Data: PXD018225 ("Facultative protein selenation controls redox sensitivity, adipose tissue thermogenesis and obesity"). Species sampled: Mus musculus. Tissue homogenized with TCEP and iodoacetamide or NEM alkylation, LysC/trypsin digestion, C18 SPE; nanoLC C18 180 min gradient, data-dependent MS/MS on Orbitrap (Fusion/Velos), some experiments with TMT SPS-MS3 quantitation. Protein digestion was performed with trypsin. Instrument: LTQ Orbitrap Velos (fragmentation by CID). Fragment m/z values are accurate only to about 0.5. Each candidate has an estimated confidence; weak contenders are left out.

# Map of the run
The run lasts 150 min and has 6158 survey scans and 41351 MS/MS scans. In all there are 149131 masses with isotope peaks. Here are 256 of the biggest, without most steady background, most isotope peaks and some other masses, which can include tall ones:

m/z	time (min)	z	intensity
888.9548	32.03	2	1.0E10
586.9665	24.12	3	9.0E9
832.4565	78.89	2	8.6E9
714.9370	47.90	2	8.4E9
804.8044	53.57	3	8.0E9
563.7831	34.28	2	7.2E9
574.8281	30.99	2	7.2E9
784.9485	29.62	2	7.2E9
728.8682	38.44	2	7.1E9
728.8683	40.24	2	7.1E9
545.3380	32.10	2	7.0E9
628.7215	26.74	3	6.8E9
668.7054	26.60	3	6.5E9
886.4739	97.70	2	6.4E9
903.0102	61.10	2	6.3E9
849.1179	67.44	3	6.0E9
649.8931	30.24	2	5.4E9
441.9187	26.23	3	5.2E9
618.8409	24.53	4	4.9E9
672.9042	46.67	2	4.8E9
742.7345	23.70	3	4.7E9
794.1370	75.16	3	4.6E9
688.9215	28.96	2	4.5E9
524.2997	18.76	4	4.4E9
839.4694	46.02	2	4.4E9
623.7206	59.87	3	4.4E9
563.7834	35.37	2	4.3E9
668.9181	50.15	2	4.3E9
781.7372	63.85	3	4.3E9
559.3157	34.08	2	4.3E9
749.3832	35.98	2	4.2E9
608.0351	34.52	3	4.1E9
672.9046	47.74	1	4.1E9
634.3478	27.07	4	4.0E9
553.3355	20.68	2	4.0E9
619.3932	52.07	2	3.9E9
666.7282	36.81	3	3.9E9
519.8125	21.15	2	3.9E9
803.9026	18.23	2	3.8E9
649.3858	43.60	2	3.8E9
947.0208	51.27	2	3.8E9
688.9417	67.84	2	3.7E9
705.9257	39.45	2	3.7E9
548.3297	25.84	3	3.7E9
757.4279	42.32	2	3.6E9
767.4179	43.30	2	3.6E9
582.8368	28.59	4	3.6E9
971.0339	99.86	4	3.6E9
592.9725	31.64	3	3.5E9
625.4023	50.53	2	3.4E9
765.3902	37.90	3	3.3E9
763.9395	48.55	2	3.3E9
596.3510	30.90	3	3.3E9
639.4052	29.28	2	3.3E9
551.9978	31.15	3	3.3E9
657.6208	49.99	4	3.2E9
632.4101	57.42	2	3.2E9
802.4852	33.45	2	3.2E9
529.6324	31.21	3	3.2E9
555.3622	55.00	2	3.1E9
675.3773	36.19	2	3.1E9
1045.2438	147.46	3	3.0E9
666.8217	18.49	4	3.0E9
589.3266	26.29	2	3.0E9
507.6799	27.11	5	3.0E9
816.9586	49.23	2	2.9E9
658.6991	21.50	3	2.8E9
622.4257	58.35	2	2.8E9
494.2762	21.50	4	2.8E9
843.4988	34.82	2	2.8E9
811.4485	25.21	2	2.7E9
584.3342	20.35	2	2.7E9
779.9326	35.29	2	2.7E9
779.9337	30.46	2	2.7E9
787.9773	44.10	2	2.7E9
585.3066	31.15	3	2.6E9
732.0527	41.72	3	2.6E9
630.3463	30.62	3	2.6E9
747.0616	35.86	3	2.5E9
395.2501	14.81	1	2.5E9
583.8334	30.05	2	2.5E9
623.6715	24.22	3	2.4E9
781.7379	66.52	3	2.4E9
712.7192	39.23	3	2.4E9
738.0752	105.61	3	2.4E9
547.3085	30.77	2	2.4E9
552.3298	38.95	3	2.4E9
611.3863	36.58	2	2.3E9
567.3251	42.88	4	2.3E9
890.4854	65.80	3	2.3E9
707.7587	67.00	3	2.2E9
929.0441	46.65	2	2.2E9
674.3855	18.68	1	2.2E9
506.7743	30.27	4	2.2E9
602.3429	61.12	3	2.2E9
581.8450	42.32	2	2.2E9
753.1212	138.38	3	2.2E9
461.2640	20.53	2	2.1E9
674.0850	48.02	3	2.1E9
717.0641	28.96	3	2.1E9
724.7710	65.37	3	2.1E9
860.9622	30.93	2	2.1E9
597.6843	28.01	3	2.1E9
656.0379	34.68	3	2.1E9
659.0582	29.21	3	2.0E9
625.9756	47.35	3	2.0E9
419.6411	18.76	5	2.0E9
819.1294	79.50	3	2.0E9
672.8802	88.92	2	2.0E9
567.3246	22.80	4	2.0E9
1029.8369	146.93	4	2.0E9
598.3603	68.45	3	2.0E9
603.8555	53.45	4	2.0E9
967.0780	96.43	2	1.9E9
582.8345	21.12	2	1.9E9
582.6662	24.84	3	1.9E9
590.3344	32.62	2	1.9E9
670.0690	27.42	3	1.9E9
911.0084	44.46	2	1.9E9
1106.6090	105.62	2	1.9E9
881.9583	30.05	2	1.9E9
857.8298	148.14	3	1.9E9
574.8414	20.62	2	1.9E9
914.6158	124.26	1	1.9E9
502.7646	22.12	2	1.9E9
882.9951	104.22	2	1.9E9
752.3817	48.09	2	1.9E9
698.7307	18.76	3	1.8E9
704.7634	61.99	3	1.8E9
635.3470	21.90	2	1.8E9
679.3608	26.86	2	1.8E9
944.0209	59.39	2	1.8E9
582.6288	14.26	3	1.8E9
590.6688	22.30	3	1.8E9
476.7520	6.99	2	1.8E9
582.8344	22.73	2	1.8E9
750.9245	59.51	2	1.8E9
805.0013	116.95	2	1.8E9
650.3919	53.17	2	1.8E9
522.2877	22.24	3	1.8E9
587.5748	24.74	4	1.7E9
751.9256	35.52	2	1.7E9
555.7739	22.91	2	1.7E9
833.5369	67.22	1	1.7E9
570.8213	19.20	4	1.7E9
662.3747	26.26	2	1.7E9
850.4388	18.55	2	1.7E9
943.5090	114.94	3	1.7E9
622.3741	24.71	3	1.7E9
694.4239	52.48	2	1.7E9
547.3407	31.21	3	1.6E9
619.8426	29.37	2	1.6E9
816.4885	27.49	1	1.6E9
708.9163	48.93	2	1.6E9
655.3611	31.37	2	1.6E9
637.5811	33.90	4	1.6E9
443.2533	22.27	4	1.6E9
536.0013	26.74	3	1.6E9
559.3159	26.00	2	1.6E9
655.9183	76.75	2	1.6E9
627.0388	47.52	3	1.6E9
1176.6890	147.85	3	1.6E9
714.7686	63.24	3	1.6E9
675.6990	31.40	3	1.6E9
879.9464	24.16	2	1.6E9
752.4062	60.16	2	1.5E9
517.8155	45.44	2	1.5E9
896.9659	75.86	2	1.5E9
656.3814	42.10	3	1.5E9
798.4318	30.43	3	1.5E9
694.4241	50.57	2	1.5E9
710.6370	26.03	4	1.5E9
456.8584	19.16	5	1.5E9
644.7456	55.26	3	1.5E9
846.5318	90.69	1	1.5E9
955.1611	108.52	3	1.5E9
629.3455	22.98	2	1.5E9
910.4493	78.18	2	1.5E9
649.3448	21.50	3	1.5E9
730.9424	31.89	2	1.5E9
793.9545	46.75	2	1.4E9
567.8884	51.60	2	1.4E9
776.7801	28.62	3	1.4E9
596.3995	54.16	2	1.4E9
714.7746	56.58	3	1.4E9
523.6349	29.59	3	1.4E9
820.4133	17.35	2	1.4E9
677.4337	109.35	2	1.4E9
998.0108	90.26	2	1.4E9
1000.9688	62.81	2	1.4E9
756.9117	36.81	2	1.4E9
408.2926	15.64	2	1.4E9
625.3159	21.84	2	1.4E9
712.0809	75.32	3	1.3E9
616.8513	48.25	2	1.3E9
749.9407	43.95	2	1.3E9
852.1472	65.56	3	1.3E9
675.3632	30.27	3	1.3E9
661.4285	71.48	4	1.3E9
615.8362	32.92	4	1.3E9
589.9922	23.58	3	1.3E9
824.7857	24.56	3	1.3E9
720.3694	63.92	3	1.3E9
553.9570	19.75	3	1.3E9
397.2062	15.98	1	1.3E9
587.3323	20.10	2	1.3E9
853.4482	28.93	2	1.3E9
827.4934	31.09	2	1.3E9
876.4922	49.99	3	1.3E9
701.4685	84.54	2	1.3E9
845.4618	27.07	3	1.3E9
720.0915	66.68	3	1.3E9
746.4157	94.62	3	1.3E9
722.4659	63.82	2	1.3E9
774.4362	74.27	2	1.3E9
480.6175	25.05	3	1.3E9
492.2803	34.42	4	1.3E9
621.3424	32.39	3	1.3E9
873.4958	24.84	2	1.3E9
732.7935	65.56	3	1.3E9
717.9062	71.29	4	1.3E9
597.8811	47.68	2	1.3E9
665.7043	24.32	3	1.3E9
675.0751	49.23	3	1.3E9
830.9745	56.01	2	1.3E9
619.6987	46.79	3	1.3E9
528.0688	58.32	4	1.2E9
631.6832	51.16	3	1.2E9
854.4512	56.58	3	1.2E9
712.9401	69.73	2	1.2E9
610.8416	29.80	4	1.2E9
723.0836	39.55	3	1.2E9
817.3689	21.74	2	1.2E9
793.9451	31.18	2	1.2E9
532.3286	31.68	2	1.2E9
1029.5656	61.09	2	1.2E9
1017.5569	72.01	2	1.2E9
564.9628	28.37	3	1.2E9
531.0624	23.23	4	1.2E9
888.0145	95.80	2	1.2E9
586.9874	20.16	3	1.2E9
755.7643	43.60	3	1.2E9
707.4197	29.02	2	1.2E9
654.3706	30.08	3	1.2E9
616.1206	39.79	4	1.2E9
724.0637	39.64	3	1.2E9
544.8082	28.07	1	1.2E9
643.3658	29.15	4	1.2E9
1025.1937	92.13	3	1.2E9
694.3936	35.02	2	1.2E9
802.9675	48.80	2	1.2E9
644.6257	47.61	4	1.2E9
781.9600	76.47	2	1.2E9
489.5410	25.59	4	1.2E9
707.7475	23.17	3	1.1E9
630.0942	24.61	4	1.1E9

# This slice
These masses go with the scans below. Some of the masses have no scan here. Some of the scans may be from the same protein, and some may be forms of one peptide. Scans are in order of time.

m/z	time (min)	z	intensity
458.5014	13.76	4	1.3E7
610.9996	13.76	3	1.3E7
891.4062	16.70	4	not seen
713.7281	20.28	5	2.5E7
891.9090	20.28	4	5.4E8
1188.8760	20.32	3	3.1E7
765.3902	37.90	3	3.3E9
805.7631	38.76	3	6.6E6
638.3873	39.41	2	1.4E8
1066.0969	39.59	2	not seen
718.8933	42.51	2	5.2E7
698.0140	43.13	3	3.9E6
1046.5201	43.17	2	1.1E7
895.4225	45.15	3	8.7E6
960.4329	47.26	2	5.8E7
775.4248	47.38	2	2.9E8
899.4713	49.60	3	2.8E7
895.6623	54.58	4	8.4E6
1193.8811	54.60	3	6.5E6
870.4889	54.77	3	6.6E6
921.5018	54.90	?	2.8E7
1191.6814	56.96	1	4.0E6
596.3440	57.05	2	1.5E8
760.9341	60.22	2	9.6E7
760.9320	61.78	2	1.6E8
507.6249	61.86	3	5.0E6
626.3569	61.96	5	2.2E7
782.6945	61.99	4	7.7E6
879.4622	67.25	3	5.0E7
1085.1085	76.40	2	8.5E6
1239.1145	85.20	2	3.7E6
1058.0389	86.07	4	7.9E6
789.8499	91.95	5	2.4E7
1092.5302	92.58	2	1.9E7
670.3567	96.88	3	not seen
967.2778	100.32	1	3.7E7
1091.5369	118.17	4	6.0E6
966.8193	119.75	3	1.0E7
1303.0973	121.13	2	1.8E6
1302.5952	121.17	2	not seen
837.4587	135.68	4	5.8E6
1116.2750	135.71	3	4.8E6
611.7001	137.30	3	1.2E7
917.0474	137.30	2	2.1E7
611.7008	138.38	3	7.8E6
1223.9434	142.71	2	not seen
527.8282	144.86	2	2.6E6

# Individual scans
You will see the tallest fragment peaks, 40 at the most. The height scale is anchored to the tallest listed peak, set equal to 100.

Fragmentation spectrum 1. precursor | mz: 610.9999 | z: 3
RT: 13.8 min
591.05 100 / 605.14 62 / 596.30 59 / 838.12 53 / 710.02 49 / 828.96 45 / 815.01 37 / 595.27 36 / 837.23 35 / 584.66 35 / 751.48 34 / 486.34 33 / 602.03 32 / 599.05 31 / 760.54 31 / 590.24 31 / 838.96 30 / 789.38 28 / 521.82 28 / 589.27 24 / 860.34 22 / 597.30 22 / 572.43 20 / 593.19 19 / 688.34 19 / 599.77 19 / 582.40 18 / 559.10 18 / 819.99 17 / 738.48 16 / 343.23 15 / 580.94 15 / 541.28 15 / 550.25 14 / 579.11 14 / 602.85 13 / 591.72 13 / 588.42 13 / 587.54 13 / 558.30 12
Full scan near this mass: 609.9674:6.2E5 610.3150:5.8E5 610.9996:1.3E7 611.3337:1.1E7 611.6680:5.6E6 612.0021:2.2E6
Putative IDs:
1. (tmt)-GRLESAQATFQTHR (0.99)
Source protein: Arfaptin-2 (Arfip2, Q8K221)
Fragment ions:
343.23,b_4++
486.34,b_7++
541.28,y_4+
572.43,b_9++
605.14,prec-H2O+++
688.34,y_5+
710.02,b_11++
760.54,b_12++
789.38,y_6+
819.99,b_13-H2O++
828.96,b_13++
860.34,y_7+

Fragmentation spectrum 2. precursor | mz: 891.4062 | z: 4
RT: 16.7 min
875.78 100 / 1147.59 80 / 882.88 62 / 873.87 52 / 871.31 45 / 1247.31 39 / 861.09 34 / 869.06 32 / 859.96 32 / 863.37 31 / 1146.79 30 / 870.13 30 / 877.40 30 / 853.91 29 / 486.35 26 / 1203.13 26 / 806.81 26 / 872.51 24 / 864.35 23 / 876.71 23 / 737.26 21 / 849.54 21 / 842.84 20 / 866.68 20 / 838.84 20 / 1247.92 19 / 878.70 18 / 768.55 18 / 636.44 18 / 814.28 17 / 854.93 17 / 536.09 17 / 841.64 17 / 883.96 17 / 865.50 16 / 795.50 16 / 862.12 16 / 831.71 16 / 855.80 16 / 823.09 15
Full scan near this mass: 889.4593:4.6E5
Putative IDs: unknown

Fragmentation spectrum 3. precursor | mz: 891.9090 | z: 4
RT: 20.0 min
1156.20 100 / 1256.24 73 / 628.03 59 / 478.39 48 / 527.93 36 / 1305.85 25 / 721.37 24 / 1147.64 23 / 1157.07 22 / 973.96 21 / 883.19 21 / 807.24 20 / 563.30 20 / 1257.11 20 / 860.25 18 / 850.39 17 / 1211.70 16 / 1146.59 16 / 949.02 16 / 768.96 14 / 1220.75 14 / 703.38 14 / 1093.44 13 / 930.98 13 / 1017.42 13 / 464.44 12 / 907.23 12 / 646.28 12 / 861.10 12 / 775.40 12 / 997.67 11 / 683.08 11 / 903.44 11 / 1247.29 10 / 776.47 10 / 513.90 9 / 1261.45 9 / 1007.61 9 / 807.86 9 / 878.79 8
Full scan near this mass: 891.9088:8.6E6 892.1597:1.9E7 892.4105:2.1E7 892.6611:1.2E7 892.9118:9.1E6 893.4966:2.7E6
Putative IDs:
1. (tmt)-TAMSTPHVAEPAENEHDEQDENGAEASAELR (0.99)
Source protein: Moesin (Msn, P26041)
Fragment ions:
478.39,b_7++
527.93,b_8++
563.30,b_9++
628.03,b_10++
646.28,y_6+
683.08,b_17+++
703.38,b_5-H2O+
721.37,b_5+
768.96,b_19+++
775.40,y_7+
807.24,b_20+++
850.39,b_21+++
903.44,y_9+
907.23,b_23+++
930.98,b_24+++
949.02,y_26+++
973.96,b_25+++
997.67,b_26+++
1007.61,y_18++
1017.42,y_10+
1093.44,b_29+++
1146.59,y_11+
1156.20,y_21++
1211.70,y_22-H2O++
1220.75,y_22++
1256.24,y_23++
1261.45,y_12+
1305.85,y_24++

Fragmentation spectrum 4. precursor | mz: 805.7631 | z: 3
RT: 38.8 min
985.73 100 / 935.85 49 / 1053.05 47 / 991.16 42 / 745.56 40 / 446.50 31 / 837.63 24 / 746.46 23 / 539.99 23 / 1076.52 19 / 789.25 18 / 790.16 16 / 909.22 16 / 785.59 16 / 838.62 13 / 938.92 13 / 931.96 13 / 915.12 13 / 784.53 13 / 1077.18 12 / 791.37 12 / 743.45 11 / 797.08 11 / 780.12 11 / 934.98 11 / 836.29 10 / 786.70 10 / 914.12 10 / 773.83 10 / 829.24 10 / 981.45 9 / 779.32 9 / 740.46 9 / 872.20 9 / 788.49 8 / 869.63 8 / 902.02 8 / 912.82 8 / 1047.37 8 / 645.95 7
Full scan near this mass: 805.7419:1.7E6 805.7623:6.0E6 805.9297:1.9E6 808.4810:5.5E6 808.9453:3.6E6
Putative IDs: no peptide assigned

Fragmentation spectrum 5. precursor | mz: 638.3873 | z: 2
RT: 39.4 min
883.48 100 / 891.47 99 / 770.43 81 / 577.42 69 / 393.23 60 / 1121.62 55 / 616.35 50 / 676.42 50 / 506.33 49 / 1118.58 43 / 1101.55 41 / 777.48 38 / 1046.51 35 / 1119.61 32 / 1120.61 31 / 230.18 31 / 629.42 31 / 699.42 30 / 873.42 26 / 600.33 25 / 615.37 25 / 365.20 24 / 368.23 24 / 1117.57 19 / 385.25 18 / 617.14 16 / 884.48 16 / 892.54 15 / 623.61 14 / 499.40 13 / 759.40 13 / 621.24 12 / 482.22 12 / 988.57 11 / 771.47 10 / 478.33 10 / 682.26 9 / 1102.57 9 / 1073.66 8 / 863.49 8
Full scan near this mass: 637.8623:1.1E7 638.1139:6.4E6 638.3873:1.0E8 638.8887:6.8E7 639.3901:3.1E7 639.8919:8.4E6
Putative IDs:
1. (tmt)-YLAVTNPLR (0.99)
Source protein: Beta-3 adrenergic receptor (Adrb3, P25962)
Fragment ions:
365.20,a_1+
368.23,y_3-NH3+
385.25,y_3+
393.23,b_1+
478.33,a_2+
482.22,y_4-NH3+
499.40,y_4+
506.33,b_2+
577.42,b_3+
600.33,y_5+
629.42,prec-H2O++
676.42,b_4+
699.42,y_6+
759.40,b_5-H2O+
770.43,y_7+
771.47,y_7+ 13C
777.48,b_5+
863.49,a_6+
873.42,b_6-H2O+
883.48,y_8+
884.48,y_8+ 13C
891.47,b_6+
892.54,b_6+ 13C
988.57,b_7+
1073.66,a_8+
1101.55,b_8+
1102.57,b_8+ 13C

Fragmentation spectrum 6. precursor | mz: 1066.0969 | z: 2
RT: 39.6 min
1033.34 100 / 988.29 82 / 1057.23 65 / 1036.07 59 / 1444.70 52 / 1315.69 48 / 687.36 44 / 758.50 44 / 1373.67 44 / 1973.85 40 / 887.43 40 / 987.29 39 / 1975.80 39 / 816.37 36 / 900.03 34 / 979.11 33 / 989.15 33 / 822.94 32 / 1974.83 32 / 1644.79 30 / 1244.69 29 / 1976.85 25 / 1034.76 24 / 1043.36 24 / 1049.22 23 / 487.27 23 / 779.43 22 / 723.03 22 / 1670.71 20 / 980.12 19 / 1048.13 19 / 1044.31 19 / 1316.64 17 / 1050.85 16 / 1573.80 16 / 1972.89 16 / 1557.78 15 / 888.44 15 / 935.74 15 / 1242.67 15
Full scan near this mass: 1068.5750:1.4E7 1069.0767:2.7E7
Putative IDs:
1. (tmt)-QEAEEAK(tmt)EALLQASR (0.99)
Source protein: Moesin (Msn, P26041)
Fragment ions:
487.27,b_2+
687.36,y_6+
723.03,y_11++ or b_9++
758.50,y_7+
779.43,b_10++
816.37,b_5+
822.94,y_13++
887.43,y_8+
888.44,y_8+ 13C
900.03,b_12++
935.74,b_13++
979.11,b_14++
1057.23,prec-H2O++
1244.69,y_9+
1315.69,y_10+
1316.64,y_10+ 13C
1373.67,b_8+
1444.70,y_11+ or b_9+
1557.78,b_10+
1573.80,y_12+
1644.79,y_13+

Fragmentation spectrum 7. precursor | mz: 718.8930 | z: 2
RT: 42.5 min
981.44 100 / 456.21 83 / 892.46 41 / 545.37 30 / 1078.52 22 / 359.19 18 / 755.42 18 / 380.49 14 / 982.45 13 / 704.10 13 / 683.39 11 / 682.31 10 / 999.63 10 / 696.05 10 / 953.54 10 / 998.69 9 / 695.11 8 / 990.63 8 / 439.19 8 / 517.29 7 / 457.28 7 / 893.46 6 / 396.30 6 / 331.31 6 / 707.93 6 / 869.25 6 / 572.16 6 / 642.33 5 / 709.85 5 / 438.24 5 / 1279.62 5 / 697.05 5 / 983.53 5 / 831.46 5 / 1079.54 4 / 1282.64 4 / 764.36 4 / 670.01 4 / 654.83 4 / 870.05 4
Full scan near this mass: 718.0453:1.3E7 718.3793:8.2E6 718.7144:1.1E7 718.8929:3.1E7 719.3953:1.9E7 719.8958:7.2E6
Putative IDs:
1. (tmt)-EWPLPEPPSR (0.99)
Source protein: Lipase maturation factor 1 (Lmf1, Q3U3R4)
Fragment ions:
331.31,a_1+
359.19,y_3+ or b_1+
438.24,y_4-H2O+
439.19,y_4-NH3+
456.21,y_4+
457.28,y_4+ 13C
517.29,a_2+
545.37,b_2+
642.33,b_3+
682.31,y_6+
709.85,prec-H2O++
755.42,b_4+
892.46,y_8+
893.46,y_8+ 13C
953.54,a_6+
981.44,b_6+
982.45,b_6+ 13C
1078.52,y_9+ or b_7+

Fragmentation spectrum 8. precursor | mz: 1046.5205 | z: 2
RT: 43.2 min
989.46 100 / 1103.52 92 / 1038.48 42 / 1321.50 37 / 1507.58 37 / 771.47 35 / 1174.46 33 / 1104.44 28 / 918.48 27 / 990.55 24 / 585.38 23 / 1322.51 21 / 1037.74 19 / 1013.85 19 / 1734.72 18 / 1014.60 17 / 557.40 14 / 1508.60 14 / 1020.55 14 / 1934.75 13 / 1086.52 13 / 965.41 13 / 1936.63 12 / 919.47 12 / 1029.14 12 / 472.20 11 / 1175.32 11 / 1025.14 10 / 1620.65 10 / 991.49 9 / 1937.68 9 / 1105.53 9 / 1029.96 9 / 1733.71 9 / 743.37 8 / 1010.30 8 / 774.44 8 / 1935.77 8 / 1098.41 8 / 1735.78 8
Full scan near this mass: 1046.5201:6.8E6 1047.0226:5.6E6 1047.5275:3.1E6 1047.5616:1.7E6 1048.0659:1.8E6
Putative IDs:
1. (tmt)-QNLWFANPGGSNSMPSR (0.99)
Source protein: Protein Smaug homolog 1 (Samd4a, Q8CBY1)
Fragment ions:
472.20,b_2+
557.40,a_3+
585.38,b_3+
743.37,a_4+
771.47,b_4+
918.48,b_5+
919.47,b_5+ 13C
989.46,b_6+ or y_10+
1037.74,prec-H2O++
1038.48,prec-NH3++
1086.52,b_7-NH3+
1103.52,b_7+ or y_11+
1174.46,y_12+
1175.32,y_12+ 13C
1321.50,y_13+
1322.51,y_13+ 13C
1507.58,y_14+
1508.60,y_14+ 13C
1620.65,y_15+
1733.71,b_14+
1734.72,y_16+
1735.78,y_16+ 13C

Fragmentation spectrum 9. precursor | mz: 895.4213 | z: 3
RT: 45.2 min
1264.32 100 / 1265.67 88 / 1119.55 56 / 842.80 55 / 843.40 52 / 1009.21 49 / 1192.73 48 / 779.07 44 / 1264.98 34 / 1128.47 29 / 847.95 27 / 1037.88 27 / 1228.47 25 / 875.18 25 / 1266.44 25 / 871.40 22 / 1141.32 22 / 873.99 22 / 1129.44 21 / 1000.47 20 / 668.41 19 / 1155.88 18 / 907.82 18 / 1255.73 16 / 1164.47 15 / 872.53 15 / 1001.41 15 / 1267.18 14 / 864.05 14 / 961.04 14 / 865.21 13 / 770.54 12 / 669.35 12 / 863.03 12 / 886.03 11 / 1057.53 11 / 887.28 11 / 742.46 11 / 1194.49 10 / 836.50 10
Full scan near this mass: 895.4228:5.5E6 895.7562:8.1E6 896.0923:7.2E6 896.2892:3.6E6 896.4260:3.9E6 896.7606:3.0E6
Putative IDs:
1. (tmt)-AFYMEEGAPYC(nem)ERDYEK(tmt) (0.99)
Source protein: PDZ and LIM domain protein 7 (Pdlim7, Q3TJD7)
Fragment ions:
668.41,y_3+
742.46,b_4+
779.07,y_9++
842.80,y_11++
871.40,b_5+
872.53,b_5+ 13C
907.82,y_12++
1000.47,b_6+
1001.41,b_6+ 13C
1009.21,b_14++
1037.88,y_14++
1057.53,b_7+
1128.47,b_8+
1129.44,b_8+ 13C
1192.73,y_16++

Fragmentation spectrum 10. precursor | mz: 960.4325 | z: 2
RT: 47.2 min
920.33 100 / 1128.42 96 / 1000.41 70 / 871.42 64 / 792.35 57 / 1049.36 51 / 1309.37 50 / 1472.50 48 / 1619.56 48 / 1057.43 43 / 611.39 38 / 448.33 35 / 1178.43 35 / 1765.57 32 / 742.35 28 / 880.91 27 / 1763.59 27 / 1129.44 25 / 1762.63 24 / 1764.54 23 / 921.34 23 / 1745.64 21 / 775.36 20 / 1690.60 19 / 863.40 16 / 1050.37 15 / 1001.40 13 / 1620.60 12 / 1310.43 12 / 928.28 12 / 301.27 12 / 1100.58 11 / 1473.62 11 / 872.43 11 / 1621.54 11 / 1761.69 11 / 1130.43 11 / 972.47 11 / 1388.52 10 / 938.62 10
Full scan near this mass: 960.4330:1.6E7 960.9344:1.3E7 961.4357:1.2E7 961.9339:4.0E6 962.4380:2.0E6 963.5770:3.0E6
Against scan 9, the neutral mass is about 764.39 Da lighter. Shared peaks include scan 9's b_4+, b_5+, b_6+, b_7+ and b_8+.
Putative IDs:
1. (tmt)-AFYMEEGAPYC(nem)ER (0.99)
Source protein: PDZ and LIM domain protein 7 (Pdlim7, Q3TJD7)
Fragment ions:
301.27,b_1+
448.33,b_2+
611.39,b_3+
742.35,b_4+
792.35,y_5+
863.40,y_6+
871.42,b_5+
872.43,b_5+ 13C
920.33,y_7+
921.34,y_7+ 13C
972.47,a_6+
1000.41,b_6+
1001.40,b_6+ 13C
1049.36,y_8+
1050.37,y_8+ 13C
1057.43,b_7+
1100.58,a_8+
1128.42,b_8+
1129.44,b_8+ 13C
1178.43,y_9+
1309.37,y_10+
1310.43,y_10+ 13C
1388.52,b_10+
1472.50,y_11+
1473.62,y_11+ 13C
1619.56,y_12+
1620.60,y_12+ 13C
1745.64,b_12+

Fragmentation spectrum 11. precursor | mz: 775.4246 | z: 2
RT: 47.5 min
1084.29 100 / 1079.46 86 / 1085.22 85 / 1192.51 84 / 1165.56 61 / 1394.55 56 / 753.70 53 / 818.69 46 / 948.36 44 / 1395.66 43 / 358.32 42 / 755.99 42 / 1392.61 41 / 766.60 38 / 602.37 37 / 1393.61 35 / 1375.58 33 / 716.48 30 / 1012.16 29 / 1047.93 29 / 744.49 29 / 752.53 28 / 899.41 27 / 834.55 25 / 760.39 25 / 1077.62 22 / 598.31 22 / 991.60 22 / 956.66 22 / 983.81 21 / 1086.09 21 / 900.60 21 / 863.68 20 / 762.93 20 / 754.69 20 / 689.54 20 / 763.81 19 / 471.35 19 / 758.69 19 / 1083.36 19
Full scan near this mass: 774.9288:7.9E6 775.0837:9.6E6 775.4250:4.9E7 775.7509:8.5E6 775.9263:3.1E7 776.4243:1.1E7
Putative IDs:
1. (tmt)-QIMNTSFNPLR (0.99)
Source protein: Lipase maturation factor 1 (Lmf1, Q3U3R4)
Fragment ions:
358.32,b_1+
471.35,b_2+
602.37,b_3+
716.48,b_4+
766.60,prec-H2O++
834.55,y_7+
948.36,y_8+
1079.46,y_9+
1165.56,b_8+
1192.51,y_10+
1375.58,b_10+

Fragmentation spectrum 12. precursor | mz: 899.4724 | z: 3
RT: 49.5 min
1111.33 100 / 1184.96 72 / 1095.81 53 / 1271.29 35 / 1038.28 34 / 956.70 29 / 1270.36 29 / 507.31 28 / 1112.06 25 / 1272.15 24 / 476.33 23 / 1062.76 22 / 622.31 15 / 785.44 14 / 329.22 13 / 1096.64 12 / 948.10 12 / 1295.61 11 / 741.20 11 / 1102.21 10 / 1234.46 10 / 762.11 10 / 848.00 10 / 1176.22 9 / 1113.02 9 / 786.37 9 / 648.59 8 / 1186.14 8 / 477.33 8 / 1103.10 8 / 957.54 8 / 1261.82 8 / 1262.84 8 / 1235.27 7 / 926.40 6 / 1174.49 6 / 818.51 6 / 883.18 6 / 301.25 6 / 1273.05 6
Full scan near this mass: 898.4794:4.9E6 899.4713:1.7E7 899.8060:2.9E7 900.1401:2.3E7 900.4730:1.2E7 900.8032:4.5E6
Putative IDs:
1. (tmt)-VFPPDEMEQVSNK(tmt)DDMK(tmt) (0.99)
Source protein: Mitochondrial carrier homolog 1 (Mtch1, Q791T5)
Fragment ions:
301.25,a_1+
329.22,b_1+
476.33,b_2+
477.33,b_2+ 13C
507.31,y_2+
622.31,y_3+
648.59,y_7++
741.20,y_15+++
762.11,y_9++
785.44,b_5+
786.37,b_5+ 13C
883.18,y_11-H2O++
956.70,y_12++
1038.28,b_14++
1062.76,y_14++
1095.81,b_15++
1102.21,y_15-H2O++
1111.33,y_15++
1174.49,b_8+
1184.96,y_16++
1295.61,y_7+

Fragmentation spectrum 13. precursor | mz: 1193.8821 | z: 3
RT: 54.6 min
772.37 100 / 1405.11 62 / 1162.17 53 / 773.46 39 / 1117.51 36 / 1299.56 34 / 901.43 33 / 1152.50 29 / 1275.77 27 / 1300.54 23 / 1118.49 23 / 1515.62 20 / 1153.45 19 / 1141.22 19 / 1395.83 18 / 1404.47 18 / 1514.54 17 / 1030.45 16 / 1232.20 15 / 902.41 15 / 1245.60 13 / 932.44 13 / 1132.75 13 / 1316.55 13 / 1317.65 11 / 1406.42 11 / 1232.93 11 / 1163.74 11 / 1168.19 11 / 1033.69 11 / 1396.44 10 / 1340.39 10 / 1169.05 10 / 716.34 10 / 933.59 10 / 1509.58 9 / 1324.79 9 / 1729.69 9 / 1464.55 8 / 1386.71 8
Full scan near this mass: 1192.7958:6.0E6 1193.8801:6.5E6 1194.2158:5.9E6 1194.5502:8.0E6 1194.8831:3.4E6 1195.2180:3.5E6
Putative IDs:
1. (tmt)-EGTQASEGYFSQSQEEEFAQSEEPC(nem)AK(tmt) (0.99)
Source protein: Drebrin (Dbn1, Q9QXS6)
Fragment ions:
716.34,b_5+
772.37,y_4+
773.46,y_4+ 13C
901.43,y_5+
902.41,y_5+ 13C
932.44,b_7+
933.59,b_7+ 13C
1030.45,y_6+
1033.69,y_15++
1117.51,y_7+
1118.49,y_7+ 13C
1141.22,y_17++
1152.50,b_9+
1153.45,b_9+ 13C
1168.19,b_19++
1232.20,b_20++
1245.60,y_8+
1275.77,b_21++
1299.56,b_10+
1300.54,b_10+ 13C
1316.55,y_9+
1317.65,y_9+ 13C
1324.79,y_20++
1340.39,b_22++
1386.71,b_11+
1404.47,b_23++
1514.54,b_12+
1729.69,b_14+

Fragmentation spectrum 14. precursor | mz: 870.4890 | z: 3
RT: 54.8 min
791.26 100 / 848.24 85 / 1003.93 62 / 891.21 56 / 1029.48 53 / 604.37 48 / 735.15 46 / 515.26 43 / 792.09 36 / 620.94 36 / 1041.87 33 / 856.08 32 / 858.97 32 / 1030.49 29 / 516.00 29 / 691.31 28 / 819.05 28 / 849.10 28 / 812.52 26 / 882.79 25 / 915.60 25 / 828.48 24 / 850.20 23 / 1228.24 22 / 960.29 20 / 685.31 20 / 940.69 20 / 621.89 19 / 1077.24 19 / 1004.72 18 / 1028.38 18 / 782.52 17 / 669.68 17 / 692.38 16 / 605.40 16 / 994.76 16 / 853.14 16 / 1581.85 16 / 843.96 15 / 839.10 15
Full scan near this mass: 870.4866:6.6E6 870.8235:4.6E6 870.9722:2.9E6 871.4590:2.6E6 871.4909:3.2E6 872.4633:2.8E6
Putative IDs:
1. (tmt)-C(nem)K(tmt)VDPDQVILSHSPMK(tmt) (0.99)
Source protein: Haloacid dehalogenase-like hydrolase domain-containing 5 (Hdhd5, Q91WM2)
Fragment ions:
515.26,b_4++ or y_7++
604.37,y_3+
605.40,y_3+ 13C
620.94,y_9++
669.68,b_13+++
685.31,b_7++ or y_10++
691.31,y_4+
692.38,y_4+ 13C
735.15,b_8++
791.26,y_12++ or b_9++
828.48,y_5+
839.10,b_10-H2O++
848.24,b_10++
891.21,b_11++
915.60,y_6+
960.29,b_12++
994.76,b_13-H2O++
1003.93,b_13++
1028.38,y_7+
1029.48,b_4+
1030.49,b_4+ 13C
1581.85,b_9+

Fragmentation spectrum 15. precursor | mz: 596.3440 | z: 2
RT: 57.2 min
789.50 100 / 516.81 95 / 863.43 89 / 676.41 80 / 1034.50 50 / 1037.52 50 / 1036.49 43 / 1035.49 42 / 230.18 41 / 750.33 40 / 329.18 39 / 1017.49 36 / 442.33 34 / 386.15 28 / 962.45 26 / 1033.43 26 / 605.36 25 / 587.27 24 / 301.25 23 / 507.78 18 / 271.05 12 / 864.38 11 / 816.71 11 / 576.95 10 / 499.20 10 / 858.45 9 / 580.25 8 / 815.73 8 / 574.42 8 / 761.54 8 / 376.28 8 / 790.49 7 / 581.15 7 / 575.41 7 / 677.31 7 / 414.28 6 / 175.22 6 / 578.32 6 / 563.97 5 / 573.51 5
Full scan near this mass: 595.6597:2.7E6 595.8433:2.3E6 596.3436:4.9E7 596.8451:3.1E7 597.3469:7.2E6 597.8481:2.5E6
Putative IDs:
1. (tmt)-VLYALC(nem)R (0.99)
Source protein: Peroxisomal membrane protein 4 (Pxmp4, Q9JJW0)
Fragment ions:
175.22,y_1+
301.25,a_1+
329.18,b_1+
386.15,y_2-NH3+
414.28,a_2+
442.33,b_2+
499.20,y_3-NH3+
605.36,b_3+
676.41,b_4+
677.31,b_4+ 13C
750.33,y_5+
761.54,a_5+
789.50,b_5+
790.49,b_5+ 13C
863.43,y_6+
864.38,y_6+ 13C
1017.49,b_6+

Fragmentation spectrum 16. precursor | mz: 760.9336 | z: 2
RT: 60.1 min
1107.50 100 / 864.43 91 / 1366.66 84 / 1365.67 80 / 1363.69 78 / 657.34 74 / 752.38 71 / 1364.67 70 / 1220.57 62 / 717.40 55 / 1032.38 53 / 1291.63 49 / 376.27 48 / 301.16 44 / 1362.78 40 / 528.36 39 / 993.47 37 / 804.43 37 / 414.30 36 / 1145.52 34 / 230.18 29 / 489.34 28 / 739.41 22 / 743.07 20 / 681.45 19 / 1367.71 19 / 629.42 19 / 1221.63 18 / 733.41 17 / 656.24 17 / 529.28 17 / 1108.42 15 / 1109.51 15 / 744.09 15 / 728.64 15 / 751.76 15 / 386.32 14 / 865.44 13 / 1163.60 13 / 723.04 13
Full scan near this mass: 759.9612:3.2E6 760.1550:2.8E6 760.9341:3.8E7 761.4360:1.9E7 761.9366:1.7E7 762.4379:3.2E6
Putative IDs:
1. (tmt)-AINEFC(nem)LK(tmt) (0.99)
Source protein: Proton-coupled zinc antiporter SLC30A9, mitochondrial (Slc30a9, Q5IRJ6)
Fragment ions:
301.16,b_1+
376.27,y_1+
386.32,a_2+
414.30,b_2+
489.34,y_2+
528.36,b_3+
529.28,b_3+ 13C
629.42,a_4+
657.34,b_4+
717.40,y_3+
752.38,prec-H2O++
804.43,b_5+
864.43,y_4+
865.44,y_4+ 13C
993.47,y_5+
1032.38,b_6+
1107.50,y_6+
1108.42,y_6+ 13C
1145.52,b_7+
1220.57,y_7+
1221.63,y_7+ 13C

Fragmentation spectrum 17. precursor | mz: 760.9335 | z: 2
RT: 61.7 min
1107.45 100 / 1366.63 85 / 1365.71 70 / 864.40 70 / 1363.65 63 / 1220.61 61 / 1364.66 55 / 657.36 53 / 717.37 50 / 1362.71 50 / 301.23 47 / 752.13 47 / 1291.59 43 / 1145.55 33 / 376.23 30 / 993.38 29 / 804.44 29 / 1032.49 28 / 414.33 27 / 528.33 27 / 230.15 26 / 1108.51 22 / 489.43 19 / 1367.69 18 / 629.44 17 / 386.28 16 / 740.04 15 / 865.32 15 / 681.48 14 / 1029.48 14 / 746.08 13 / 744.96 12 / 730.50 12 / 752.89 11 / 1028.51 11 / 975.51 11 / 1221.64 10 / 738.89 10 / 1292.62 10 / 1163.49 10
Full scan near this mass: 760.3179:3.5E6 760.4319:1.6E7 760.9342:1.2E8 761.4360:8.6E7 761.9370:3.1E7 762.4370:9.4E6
Same precursor as scan 16, but 2 min later. Shared peaks include that scan's b_7+, y_1+, y_2+, y_3+, y_4+, y_5+, y_6+ and y_7+.
Putative IDs:
1. (tmt)-AINEFC(nem)LK(tmt) (0.99)
Source protein: Proton-coupled zinc antiporter SLC30A9, mitochondrial (Slc30a9, Q5IRJ6)
Fragment ions:
301.23,b_1+
376.23,y_1+
386.28,a_2+
414.33,b_2+
489.43,y_2+
528.33,b_3+
657.36,b_4+
717.37,y_3+
752.13,prec-H2O++
804.44,b_5+
864.40,y_4+
865.32,y_4+ 13C
975.51,y_5-H2O+
993.38,y_5+
1032.49,b_6+
1107.45,y_6+
1108.51,y_6+ 13C
1145.55,b_7+
1220.61,y_7+
1221.64,y_7+ 13C

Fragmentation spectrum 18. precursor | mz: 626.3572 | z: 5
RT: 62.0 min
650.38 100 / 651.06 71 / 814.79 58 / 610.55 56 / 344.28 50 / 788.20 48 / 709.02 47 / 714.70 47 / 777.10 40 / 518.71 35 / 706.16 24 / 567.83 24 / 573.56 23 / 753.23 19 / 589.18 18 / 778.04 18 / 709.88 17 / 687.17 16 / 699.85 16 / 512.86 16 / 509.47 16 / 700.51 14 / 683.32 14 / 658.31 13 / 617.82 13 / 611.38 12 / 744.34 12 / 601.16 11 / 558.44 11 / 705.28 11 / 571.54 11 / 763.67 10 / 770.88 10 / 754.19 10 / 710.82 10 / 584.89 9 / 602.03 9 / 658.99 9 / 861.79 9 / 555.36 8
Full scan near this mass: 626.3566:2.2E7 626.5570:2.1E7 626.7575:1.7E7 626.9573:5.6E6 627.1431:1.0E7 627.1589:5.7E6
Putative IDs:
1. (tmt)-DRADLPTLGFTHFQPAQLTTVGK(tmt)R (0.90)
Source protein: Adenylosuccinate lyase (Adsl, P54822)
Fragment ions:
344.28,b_4++
518.71,b_12+++
555.36,b_3-NH3+
571.54,y_13+++ or y_3-H2O+
584.89,b_9++
610.55,b_14+++
650.38,y_10++
687.17,b_4+
709.02,b_11++ or b_17+++
714.70,y_11++
777.10,y_19+++ or b_12++
788.20,y_12++
814.79,y_20+++

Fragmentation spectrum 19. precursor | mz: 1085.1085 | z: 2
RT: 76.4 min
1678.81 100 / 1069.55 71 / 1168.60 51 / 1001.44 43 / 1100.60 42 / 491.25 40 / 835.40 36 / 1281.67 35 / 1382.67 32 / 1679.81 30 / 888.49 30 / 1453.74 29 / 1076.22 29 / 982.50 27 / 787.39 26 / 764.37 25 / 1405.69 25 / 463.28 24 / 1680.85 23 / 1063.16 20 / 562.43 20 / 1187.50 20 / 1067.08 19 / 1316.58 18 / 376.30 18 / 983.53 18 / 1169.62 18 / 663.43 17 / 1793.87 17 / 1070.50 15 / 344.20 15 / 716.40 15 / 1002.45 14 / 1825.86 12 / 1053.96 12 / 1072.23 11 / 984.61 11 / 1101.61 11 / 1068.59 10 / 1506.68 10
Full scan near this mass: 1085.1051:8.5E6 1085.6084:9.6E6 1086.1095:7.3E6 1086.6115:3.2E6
Putative IDs:
1. (tmt)-NFPQATLVSFATTGEK(tmt) (0.99)
Source protein: ER membrane protein complex subunit 1 (Emc1, Q8C7X2)
Fragment ions:
344.20,b_1+
376.30,y_1+
463.28,a_2+
491.25,b_2+
562.43,y_3+
663.43,y_4+
716.40,b_4+
764.37,y_5+
787.39,b_5+
835.40,y_6+
888.49,b_6+
982.50,y_7+
1001.44,b_7+
1002.45,b_7+ 13C
1069.55,y_8+
1070.50,y_8+ 13C
1076.22,prec-H2O++
1100.60,b_8+
1101.61,b_8+ 13C
1168.60,y_9+
1187.50,b_9+
1281.67,y_10+
1316.58,b_10-H2O+
1382.67,y_11+
1405.69,b_11+
1453.74,y_12+
1506.68,b_12+
1678.81,y_14+
1679.81,y_14+ 13C
1793.87,b_15+
1825.86,y_15+

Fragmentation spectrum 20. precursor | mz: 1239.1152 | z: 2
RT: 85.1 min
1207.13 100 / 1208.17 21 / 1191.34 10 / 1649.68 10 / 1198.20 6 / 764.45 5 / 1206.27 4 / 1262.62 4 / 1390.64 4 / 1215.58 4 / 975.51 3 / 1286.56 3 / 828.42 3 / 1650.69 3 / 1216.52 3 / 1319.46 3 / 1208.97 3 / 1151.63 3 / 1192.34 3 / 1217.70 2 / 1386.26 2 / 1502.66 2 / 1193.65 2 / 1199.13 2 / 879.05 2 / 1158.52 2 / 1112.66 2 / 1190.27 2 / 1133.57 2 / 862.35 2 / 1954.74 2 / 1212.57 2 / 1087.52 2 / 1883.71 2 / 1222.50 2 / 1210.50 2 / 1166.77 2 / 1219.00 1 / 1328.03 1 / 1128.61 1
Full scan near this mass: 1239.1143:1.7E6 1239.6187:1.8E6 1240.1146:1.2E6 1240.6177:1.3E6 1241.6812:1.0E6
Putative IDs:
1. (tmt)-LGSFC(nem)LSEAGAGSDSFAM(ox)K(tmt) (0.99)
Source protein: Short/branched chain specific acyl-CoA dehydrogenase, mitochondrial (Acadsb, Q9DBL1)
Fragment ions:
828.42,y_5+
862.35,b_5+
975.51,b_6+
1087.52,y_8+
1191.34,b_8+
1192.34,b_8+ 13C
1215.58,y_10+
1216.52,y_10+ 13C
1262.62,b_9+
1286.56,y_11+
1319.46,b_10+
1390.64,b_11+
1502.66,y_13+
1649.68,b_14+
1650.69,b_14+ 13C

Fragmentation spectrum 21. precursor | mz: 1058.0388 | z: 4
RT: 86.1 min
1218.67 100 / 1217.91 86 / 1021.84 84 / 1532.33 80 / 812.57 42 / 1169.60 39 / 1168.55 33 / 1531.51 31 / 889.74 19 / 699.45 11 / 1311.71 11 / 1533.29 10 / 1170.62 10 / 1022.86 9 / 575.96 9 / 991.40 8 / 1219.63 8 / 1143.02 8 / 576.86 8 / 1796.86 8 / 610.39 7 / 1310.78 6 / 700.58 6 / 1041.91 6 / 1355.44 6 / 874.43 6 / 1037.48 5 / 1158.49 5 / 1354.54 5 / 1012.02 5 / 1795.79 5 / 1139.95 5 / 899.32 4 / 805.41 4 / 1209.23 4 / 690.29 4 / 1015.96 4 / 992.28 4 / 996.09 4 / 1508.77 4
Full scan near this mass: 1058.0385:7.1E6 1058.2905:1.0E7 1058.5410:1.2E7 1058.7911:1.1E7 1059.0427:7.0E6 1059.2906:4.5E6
Putative IDs:
1. (tmt)-TEAPAPASTIPQESWPGPTTPSPTSRPPWAVDPAFAER (0.90)
Source protein: PDZ and LIM domain protein 7 (Pdlim7, Q3TJD7)
Fragment ions:
575.96,b_10-H2O++ or y_5-NH3+
610.39,b_4-H2O+
690.29,y_6+
699.45,b_5+
700.58,b_5+ 13C
805.41,y_7+
812.57,y_23+++
991.40,y_18++
1037.48,b_9-H2O+
1041.91,y_19++
1168.55,b_10+
1217.91,y_23++
1310.78,y_24++
1354.54,y_25++
1355.44,y_12+
1531.51,y_28++
1795.79,b_15+
1796.86,y_16+

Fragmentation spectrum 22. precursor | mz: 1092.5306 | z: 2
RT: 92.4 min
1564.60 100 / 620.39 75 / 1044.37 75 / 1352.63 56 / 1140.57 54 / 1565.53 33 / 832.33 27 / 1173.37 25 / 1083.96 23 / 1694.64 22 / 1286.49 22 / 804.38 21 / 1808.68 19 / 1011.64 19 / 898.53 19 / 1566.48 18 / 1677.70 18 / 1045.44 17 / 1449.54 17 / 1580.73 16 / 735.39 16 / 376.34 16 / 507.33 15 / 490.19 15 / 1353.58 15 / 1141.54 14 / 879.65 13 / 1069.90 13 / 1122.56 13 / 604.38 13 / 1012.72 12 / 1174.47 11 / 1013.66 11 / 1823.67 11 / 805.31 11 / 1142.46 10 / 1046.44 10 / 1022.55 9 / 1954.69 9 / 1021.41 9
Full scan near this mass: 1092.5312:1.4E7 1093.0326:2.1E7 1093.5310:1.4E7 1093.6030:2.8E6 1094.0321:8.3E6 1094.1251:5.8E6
Putative IDs:
1. (tmt)-MENC(nem)PDELYDIMK(tmt) (0.99)
Source protein: Tyrosine-protein kinase Lyn (Lyn, P25911)
Fragment ions:
376.34,y_1+
490.19,b_2+
507.33,y_2+
604.38,b_3+
620.39,y_3+
735.39,y_4+
804.38,a_4+
832.33,b_4+
898.53,y_5+
1011.64,y_6+
1012.72,y_6+ 13C
1044.37,b_6+
1045.44,b_6+ 13C
1122.56,y_7-H2O+
1140.57,y_7+
1141.54,y_7+ 13C
1173.37,b_7+
1174.47,b_7+ 13C
1286.49,b_8+
1352.63,y_9+
1353.58,y_9+ 13C
1449.54,b_9+
1564.60,b_10+
1565.53,b_10+ 13C
1580.73,y_10+
1677.70,b_11+
1694.64,y_11+
1808.68,b_12+
1823.67,y_12+

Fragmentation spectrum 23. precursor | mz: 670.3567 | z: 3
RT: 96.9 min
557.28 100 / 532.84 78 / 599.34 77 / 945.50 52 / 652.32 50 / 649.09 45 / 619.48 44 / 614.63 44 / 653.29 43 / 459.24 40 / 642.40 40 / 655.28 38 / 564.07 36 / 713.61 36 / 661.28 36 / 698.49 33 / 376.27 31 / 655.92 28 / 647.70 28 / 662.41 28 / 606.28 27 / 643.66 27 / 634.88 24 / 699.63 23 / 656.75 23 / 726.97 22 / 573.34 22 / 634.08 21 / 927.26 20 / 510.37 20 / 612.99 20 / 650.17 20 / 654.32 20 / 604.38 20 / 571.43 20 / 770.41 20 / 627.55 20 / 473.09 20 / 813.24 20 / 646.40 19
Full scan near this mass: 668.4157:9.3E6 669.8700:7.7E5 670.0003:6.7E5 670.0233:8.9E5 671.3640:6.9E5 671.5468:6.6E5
Putative IDs: no peptide assigned

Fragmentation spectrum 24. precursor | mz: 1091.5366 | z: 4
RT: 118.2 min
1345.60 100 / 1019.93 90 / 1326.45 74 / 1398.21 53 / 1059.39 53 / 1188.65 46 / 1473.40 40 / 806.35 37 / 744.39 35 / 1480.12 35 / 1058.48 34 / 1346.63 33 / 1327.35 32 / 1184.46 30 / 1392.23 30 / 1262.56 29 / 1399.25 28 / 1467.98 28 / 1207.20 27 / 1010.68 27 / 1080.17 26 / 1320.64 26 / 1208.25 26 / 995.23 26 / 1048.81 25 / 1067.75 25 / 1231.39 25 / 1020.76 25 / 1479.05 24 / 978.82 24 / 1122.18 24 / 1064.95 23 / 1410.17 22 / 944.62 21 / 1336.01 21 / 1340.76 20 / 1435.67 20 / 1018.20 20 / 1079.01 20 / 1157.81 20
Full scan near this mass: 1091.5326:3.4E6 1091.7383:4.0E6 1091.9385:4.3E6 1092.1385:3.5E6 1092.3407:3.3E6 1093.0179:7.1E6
Putative IDs:
1. (tmt)-EC(nem)ENC(nem)DC(nem)LQGFQLTHSLGGGTGSGM(ox)GTLLISK(tmt)VR picked at isotope +2 (0.50)
Source protein: Tubulin beta-3 chain (Tubb3, Q9ERD7), if the peptide is right
Fragment ions:
944.62,y_6+
1058.48,b_5+
1207.20,b_16++
1320.64,b_19++

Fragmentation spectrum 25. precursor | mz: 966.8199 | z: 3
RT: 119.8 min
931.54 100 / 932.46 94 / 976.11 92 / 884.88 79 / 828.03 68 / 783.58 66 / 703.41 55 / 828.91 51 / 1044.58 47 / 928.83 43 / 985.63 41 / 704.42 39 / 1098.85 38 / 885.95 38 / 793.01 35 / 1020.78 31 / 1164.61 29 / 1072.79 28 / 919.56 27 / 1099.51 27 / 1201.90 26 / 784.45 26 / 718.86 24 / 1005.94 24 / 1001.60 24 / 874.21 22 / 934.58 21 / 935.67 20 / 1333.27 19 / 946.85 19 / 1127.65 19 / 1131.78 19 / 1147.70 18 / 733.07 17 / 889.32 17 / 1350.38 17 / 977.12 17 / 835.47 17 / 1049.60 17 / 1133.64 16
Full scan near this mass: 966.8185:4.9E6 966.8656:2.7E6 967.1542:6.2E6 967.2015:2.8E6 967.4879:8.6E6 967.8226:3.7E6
Putative IDs: unknown

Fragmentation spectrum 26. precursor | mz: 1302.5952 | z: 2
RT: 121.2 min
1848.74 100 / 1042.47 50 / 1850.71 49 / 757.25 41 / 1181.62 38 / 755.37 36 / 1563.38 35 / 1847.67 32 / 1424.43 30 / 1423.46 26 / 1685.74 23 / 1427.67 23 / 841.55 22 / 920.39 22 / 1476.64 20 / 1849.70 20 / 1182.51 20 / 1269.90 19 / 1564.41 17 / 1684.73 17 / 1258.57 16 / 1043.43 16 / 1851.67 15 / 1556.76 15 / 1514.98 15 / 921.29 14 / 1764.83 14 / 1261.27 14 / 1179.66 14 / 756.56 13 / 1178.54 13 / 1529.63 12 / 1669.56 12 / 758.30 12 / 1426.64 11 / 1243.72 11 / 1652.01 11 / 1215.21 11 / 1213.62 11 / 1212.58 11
Putative IDs:
1. (tmt)-AC(nem)LLPETVNMEEYPYDAEY (0.90)
Source protein: Aldose reductase-related protein 2 (Akr1b8, P45377)
Fragment ions:
755.37,b_4+
756.56,b_4+ 13C
757.25,y_6+
758.30,y_6+ 13C
920.39,y_7+
921.29,y_7+ 13C
1178.54,y_9+
1181.62,b_8+
1182.51,b_8+ 13C
1423.46,y_11+
1426.64,b_10+
1684.73,b_12+
1847.67,b_13+
1849.70,y_15+

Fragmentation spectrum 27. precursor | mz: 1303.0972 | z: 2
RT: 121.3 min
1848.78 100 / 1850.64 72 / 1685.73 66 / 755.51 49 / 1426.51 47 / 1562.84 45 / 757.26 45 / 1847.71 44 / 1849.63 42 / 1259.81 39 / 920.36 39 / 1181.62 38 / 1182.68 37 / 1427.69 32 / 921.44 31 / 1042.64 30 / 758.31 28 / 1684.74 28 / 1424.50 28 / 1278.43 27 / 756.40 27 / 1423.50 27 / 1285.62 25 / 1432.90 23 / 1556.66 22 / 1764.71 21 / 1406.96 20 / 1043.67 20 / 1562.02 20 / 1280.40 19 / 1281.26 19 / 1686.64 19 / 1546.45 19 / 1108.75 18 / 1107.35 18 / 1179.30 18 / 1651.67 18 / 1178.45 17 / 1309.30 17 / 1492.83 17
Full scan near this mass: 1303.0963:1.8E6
Putative IDs:
1. (tmt)-AC(nem)LLPETVNMEEYPYDAEY picked at isotope +1 (0.85)
2. (tmt)-AC(nem)LLPETVN(deam)MEEYPYDAEY (0.05)
Either deamidation, or the instrument picked a heavier isotope.
Source protein: Aldose reductase-related protein 2 (Akr1b8, P45377)
Fragment ions (first sequence):
755.51,b_4+
756.40,b_4+ 13C
757.26,y_6+
758.31,y_6+ 13C
920.36,y_7+
1178.45,y_9+
1181.62,b_8+
1423.50,y_11+
1424.50,y_11+ 13C
1684.74,b_12+
1847.71,b_13+

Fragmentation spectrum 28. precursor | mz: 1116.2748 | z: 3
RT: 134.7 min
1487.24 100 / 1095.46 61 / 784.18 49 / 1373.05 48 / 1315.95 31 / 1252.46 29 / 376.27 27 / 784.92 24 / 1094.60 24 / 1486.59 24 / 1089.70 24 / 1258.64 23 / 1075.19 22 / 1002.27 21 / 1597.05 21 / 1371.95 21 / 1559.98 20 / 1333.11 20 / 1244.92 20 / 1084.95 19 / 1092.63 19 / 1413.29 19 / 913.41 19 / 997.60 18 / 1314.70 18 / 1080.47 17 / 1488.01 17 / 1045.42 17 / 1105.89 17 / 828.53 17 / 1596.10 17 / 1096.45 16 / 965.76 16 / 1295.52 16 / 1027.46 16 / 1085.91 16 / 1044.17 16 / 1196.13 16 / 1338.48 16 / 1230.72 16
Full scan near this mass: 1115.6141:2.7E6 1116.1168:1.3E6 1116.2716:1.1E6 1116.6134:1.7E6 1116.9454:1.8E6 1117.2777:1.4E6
Putative IDs:
1. (tmt)-VC(nem)TQLLVSRPDEENISSYLQLLDK(tmt) (0.90)
Source protein: Protein Smaug homolog 1 (Samd4a, Q8CBY1)
Fragment ions:
376.27,y_1+
784.18,b_11++
828.53,y_5-NH3+
913.41,b_13++
1075.19,y_16++
1094.60,b_7-NH3+
1295.52,y_9+
1315.95,b_20++
1486.59,b_23++

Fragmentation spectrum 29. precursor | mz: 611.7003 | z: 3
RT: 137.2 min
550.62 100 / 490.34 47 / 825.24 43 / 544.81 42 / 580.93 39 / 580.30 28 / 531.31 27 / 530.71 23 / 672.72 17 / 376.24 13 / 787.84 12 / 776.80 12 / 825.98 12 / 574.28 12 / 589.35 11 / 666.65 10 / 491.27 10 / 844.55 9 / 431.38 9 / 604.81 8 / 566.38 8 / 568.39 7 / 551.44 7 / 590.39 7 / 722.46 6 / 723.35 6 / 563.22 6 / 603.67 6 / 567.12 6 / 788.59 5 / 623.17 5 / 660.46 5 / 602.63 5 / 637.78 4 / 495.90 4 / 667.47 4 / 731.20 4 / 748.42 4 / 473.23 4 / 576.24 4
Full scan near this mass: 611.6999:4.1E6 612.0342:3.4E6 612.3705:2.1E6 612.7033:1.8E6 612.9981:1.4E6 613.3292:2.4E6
Putative IDs:
1. (ac)-AAPPQLQALLQAVNK(tmt) (0.99)
Source protein: Peroxisomal membrane protein 4 (Pxmp4, Q9JJW0)
Fragment ions:
376.24,y_1+
473.23,y_2-NH3+
490.34,y_2+
491.27,y_2+ 13C
589.35,y_3+
660.46,y_4+
672.72,b_13++
748.42,b_7+
776.80,y_12++
788.59,y_5+
825.24,y_13++

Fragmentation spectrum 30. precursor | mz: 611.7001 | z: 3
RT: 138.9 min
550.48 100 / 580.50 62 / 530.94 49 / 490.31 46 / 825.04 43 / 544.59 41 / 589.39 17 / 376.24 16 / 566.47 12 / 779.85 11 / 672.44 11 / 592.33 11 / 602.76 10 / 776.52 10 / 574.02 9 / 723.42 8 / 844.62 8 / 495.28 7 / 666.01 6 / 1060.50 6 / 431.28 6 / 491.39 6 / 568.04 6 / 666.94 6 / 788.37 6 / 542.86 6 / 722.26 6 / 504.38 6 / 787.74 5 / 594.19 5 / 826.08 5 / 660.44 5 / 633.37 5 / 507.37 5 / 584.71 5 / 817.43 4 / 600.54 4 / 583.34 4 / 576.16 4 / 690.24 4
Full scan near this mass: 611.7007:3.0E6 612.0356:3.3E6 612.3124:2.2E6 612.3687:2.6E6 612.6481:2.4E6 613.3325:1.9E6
Same precursor as scan 29, but 2 min later. The peaks in common include scan 29's b_13++, y_1+, y_2+, y_3+, y_4+, y_5+, y_12++ and y_13++.
Putative IDs:
1. (ac)-AAPPQLQALLQAVNK(tmt) (0.99)
Source protein: Peroxisomal membrane protein 4 (Pxmp4, Q9JJW0)
Fragment ions:
376.24,y_1+
490.31,y_2+
491.39,y_2+ 13C
507.37,b_5+
589.39,y_3+
592.33,a_6+
660.44,y_4+
672.44,b_13++
776.52,y_12++
788.37,y_5+
825.04,y_13++

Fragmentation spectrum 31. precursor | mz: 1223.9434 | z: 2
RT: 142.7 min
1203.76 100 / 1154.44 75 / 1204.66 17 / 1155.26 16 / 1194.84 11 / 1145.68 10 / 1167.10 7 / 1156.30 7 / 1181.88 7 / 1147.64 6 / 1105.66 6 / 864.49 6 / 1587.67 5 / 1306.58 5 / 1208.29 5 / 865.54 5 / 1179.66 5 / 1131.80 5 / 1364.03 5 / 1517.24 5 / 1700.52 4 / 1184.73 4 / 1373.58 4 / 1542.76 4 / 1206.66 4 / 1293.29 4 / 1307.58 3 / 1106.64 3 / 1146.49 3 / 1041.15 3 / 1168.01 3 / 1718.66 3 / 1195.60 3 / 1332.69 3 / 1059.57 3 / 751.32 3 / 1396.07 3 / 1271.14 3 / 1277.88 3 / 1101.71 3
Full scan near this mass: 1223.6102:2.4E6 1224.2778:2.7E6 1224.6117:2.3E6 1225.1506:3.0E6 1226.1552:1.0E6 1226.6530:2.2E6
Putative IDs: unknown

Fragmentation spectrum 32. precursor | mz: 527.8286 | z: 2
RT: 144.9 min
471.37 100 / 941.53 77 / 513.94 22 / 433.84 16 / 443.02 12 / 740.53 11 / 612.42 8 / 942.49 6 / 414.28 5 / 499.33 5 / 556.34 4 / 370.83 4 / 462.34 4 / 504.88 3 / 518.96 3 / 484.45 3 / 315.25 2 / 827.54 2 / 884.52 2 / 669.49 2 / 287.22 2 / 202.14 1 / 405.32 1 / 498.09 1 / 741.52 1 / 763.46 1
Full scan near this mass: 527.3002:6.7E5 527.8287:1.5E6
Putative IDs: unknown

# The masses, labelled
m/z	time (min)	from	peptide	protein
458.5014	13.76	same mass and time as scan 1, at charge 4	(tmt)-GRLESAQATFQTHR	Arfip2
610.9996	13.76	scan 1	(tmt)-GRLESAQATFQTHR	Arfip2
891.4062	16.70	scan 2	unknown	-
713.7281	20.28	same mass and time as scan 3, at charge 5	(tmt)-TAMSTPHVAEPAENEHDEQDENGAEASAELR	Msn
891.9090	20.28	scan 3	(tmt)-TAMSTPHVAEPAENEHDEQDENGAEASAELR	Msn
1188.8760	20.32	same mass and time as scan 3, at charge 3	(tmt)-TAMSTPHVAEPAENEHDEQDENGAEASAELR	Msn
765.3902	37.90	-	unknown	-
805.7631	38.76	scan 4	unknown	-
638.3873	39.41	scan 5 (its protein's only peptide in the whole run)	(tmt)-YLAVTNPLR	Adrb3 (rests on one peptide)
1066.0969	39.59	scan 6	(tmt)-QEAEEAK(tmt)EALLQASR	Msn
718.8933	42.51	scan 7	(tmt)-EWPLPEPPSR	Lmf1
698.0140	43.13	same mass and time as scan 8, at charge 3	(tmt)-QNLWFANPGGSNSMPSR	Samd4a
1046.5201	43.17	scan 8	(tmt)-QNLWFANPGGSNSMPSR	Samd4a
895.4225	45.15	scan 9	(tmt)-AFYMEEGAPYC(nem)ERDYEK(tmt)	Pdlim7
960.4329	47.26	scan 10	(tmt)-AFYMEEGAPYC(nem)ER	Pdlim7
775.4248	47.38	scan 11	(tmt)-QIMNTSFNPLR	Lmf1
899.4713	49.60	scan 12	(tmt)-VFPPDEMEQVSNK(tmt)DDMK(tmt)	Mtch1
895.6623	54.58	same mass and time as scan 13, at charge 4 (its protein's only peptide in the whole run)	(tmt)-EGTQASEGYFSQSQEEEFAQSEEPC(nem)AK(tmt)	Dbn1 (rests on one peptide)
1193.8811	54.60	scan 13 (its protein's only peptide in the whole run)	(tmt)-EGTQASEGYFSQSQEEEFAQSEEPC(nem)AK(tmt)	Dbn1 (rests on one peptide)
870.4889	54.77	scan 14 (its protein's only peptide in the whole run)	(tmt)-C(nem)K(tmt)VDPDQVILSHSPMK(tmt)	Hdhd5 (rests on one peptide)
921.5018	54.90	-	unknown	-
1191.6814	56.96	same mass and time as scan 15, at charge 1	(tmt)-VLYALC(nem)R	Pxmp4
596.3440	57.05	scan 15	(tmt)-VLYALC(nem)R	Pxmp4
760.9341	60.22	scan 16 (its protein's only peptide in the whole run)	(tmt)-AINEFC(nem)LK(tmt)	Slc30a9 (rests on one peptide)
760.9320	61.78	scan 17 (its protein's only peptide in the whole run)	(tmt)-AINEFC(nem)LK(tmt)	Slc30a9 (rests on one peptide)
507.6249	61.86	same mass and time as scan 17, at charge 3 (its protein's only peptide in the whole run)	(tmt)-AINEFC(nem)LK(tmt)	Slc30a9 (rests on one peptide)
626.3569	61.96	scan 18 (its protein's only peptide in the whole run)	(tmt)-DRADLPTLGFTHFQPAQLTTVGK(tmt)R	Adsl (rests on one peptide)
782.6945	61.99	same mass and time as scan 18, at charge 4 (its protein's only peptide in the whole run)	(tmt)-DRADLPTLGFTHFQPAQLTTVGK(tmt)R	Adsl (rests on one peptide)
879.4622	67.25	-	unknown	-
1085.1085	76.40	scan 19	(tmt)-NFPQATLVSFATTGEK(tmt)	Emc1
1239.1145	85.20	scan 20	(tmt)-LGSFC(nem)LSEAGAGSDSFAM(ox)K(tmt)	Acadsb
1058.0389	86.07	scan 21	(tmt)-TEAPAPASTIPQESWPGPTTPSPTSRPPWAVDPAFAER	Pdlim7
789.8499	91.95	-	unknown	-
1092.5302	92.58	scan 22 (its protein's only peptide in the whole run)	(tmt)-MENC(nem)PDELYDIMK(tmt)	Lyn (rests on one peptide)
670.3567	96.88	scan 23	unknown	-
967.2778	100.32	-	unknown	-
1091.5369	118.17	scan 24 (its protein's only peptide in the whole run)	(tmt)-EC(nem)ENC(nem)DC(nem)LQGFQLTHSLGGGTGSGM(ox)GTLLISK(tmt)VR picked at isotope +2 (uncertain)	Tubb3, if the peptide is right (rests on one peptide)
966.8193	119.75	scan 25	unknown	-
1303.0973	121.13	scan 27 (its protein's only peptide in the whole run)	(tmt)-AC(nem)LLPETVNMEEYPYDAEY picked at isotope +1	Akr1b8 (rests on one peptide)
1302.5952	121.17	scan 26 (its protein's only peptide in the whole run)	(tmt)-AC(nem)LLPETVNMEEYPYDAEY	Akr1b8 (rests on one peptide)
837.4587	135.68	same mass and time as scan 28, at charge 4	(tmt)-VC(nem)TQLLVSRPDEENISSYLQLLDK(tmt)	Samd4a
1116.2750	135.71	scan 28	(tmt)-VC(nem)TQLLVSRPDEENISSYLQLLDK(tmt)	Samd4a
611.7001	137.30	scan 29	(ac)-AAPPQLQALLQAVNK(tmt)	Pxmp4
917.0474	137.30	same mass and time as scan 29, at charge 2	(ac)-AAPPQLQALLQAVNK(tmt)	Pxmp4
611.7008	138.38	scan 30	(ac)-AAPPQLQALLQAVNK(tmt)	Pxmp4
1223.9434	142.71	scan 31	unknown	-
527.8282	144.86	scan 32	unknown	-

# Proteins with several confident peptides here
- Scans 3 and 6: 2 peptides of Moesin (Msn, P26041). These scans cover residues 394-408 and 465-495 of its 577 residues.
- Scans 7 and 11: 2 peptides of Lipase maturation factor 1 (Lmf1, Q3U3R4). These scans cover residues 393-403 and 562-571 of its 574 residues.
- Scans 8 and 28: 2 peptides of Protein Smaug homolog 1 (Samd4a, Q8CBY1). These scans cover residues 497-520 and 632-648 of its 711 residues.
- Scans 9, 10 and 21: 3 peptides of PDZ and LIM domain protein 7 (Pdlim7, Q3TJD7). These scans cover residues 196-233 and 378-394 of its 457 residues.
- Scans 15, 29 and 30: 2 peptides of Peroxisomal membrane protein 4 (Pxmp4, Q9JJW0). These scans cover residues 2-16 and 134-140 of its 212 residues.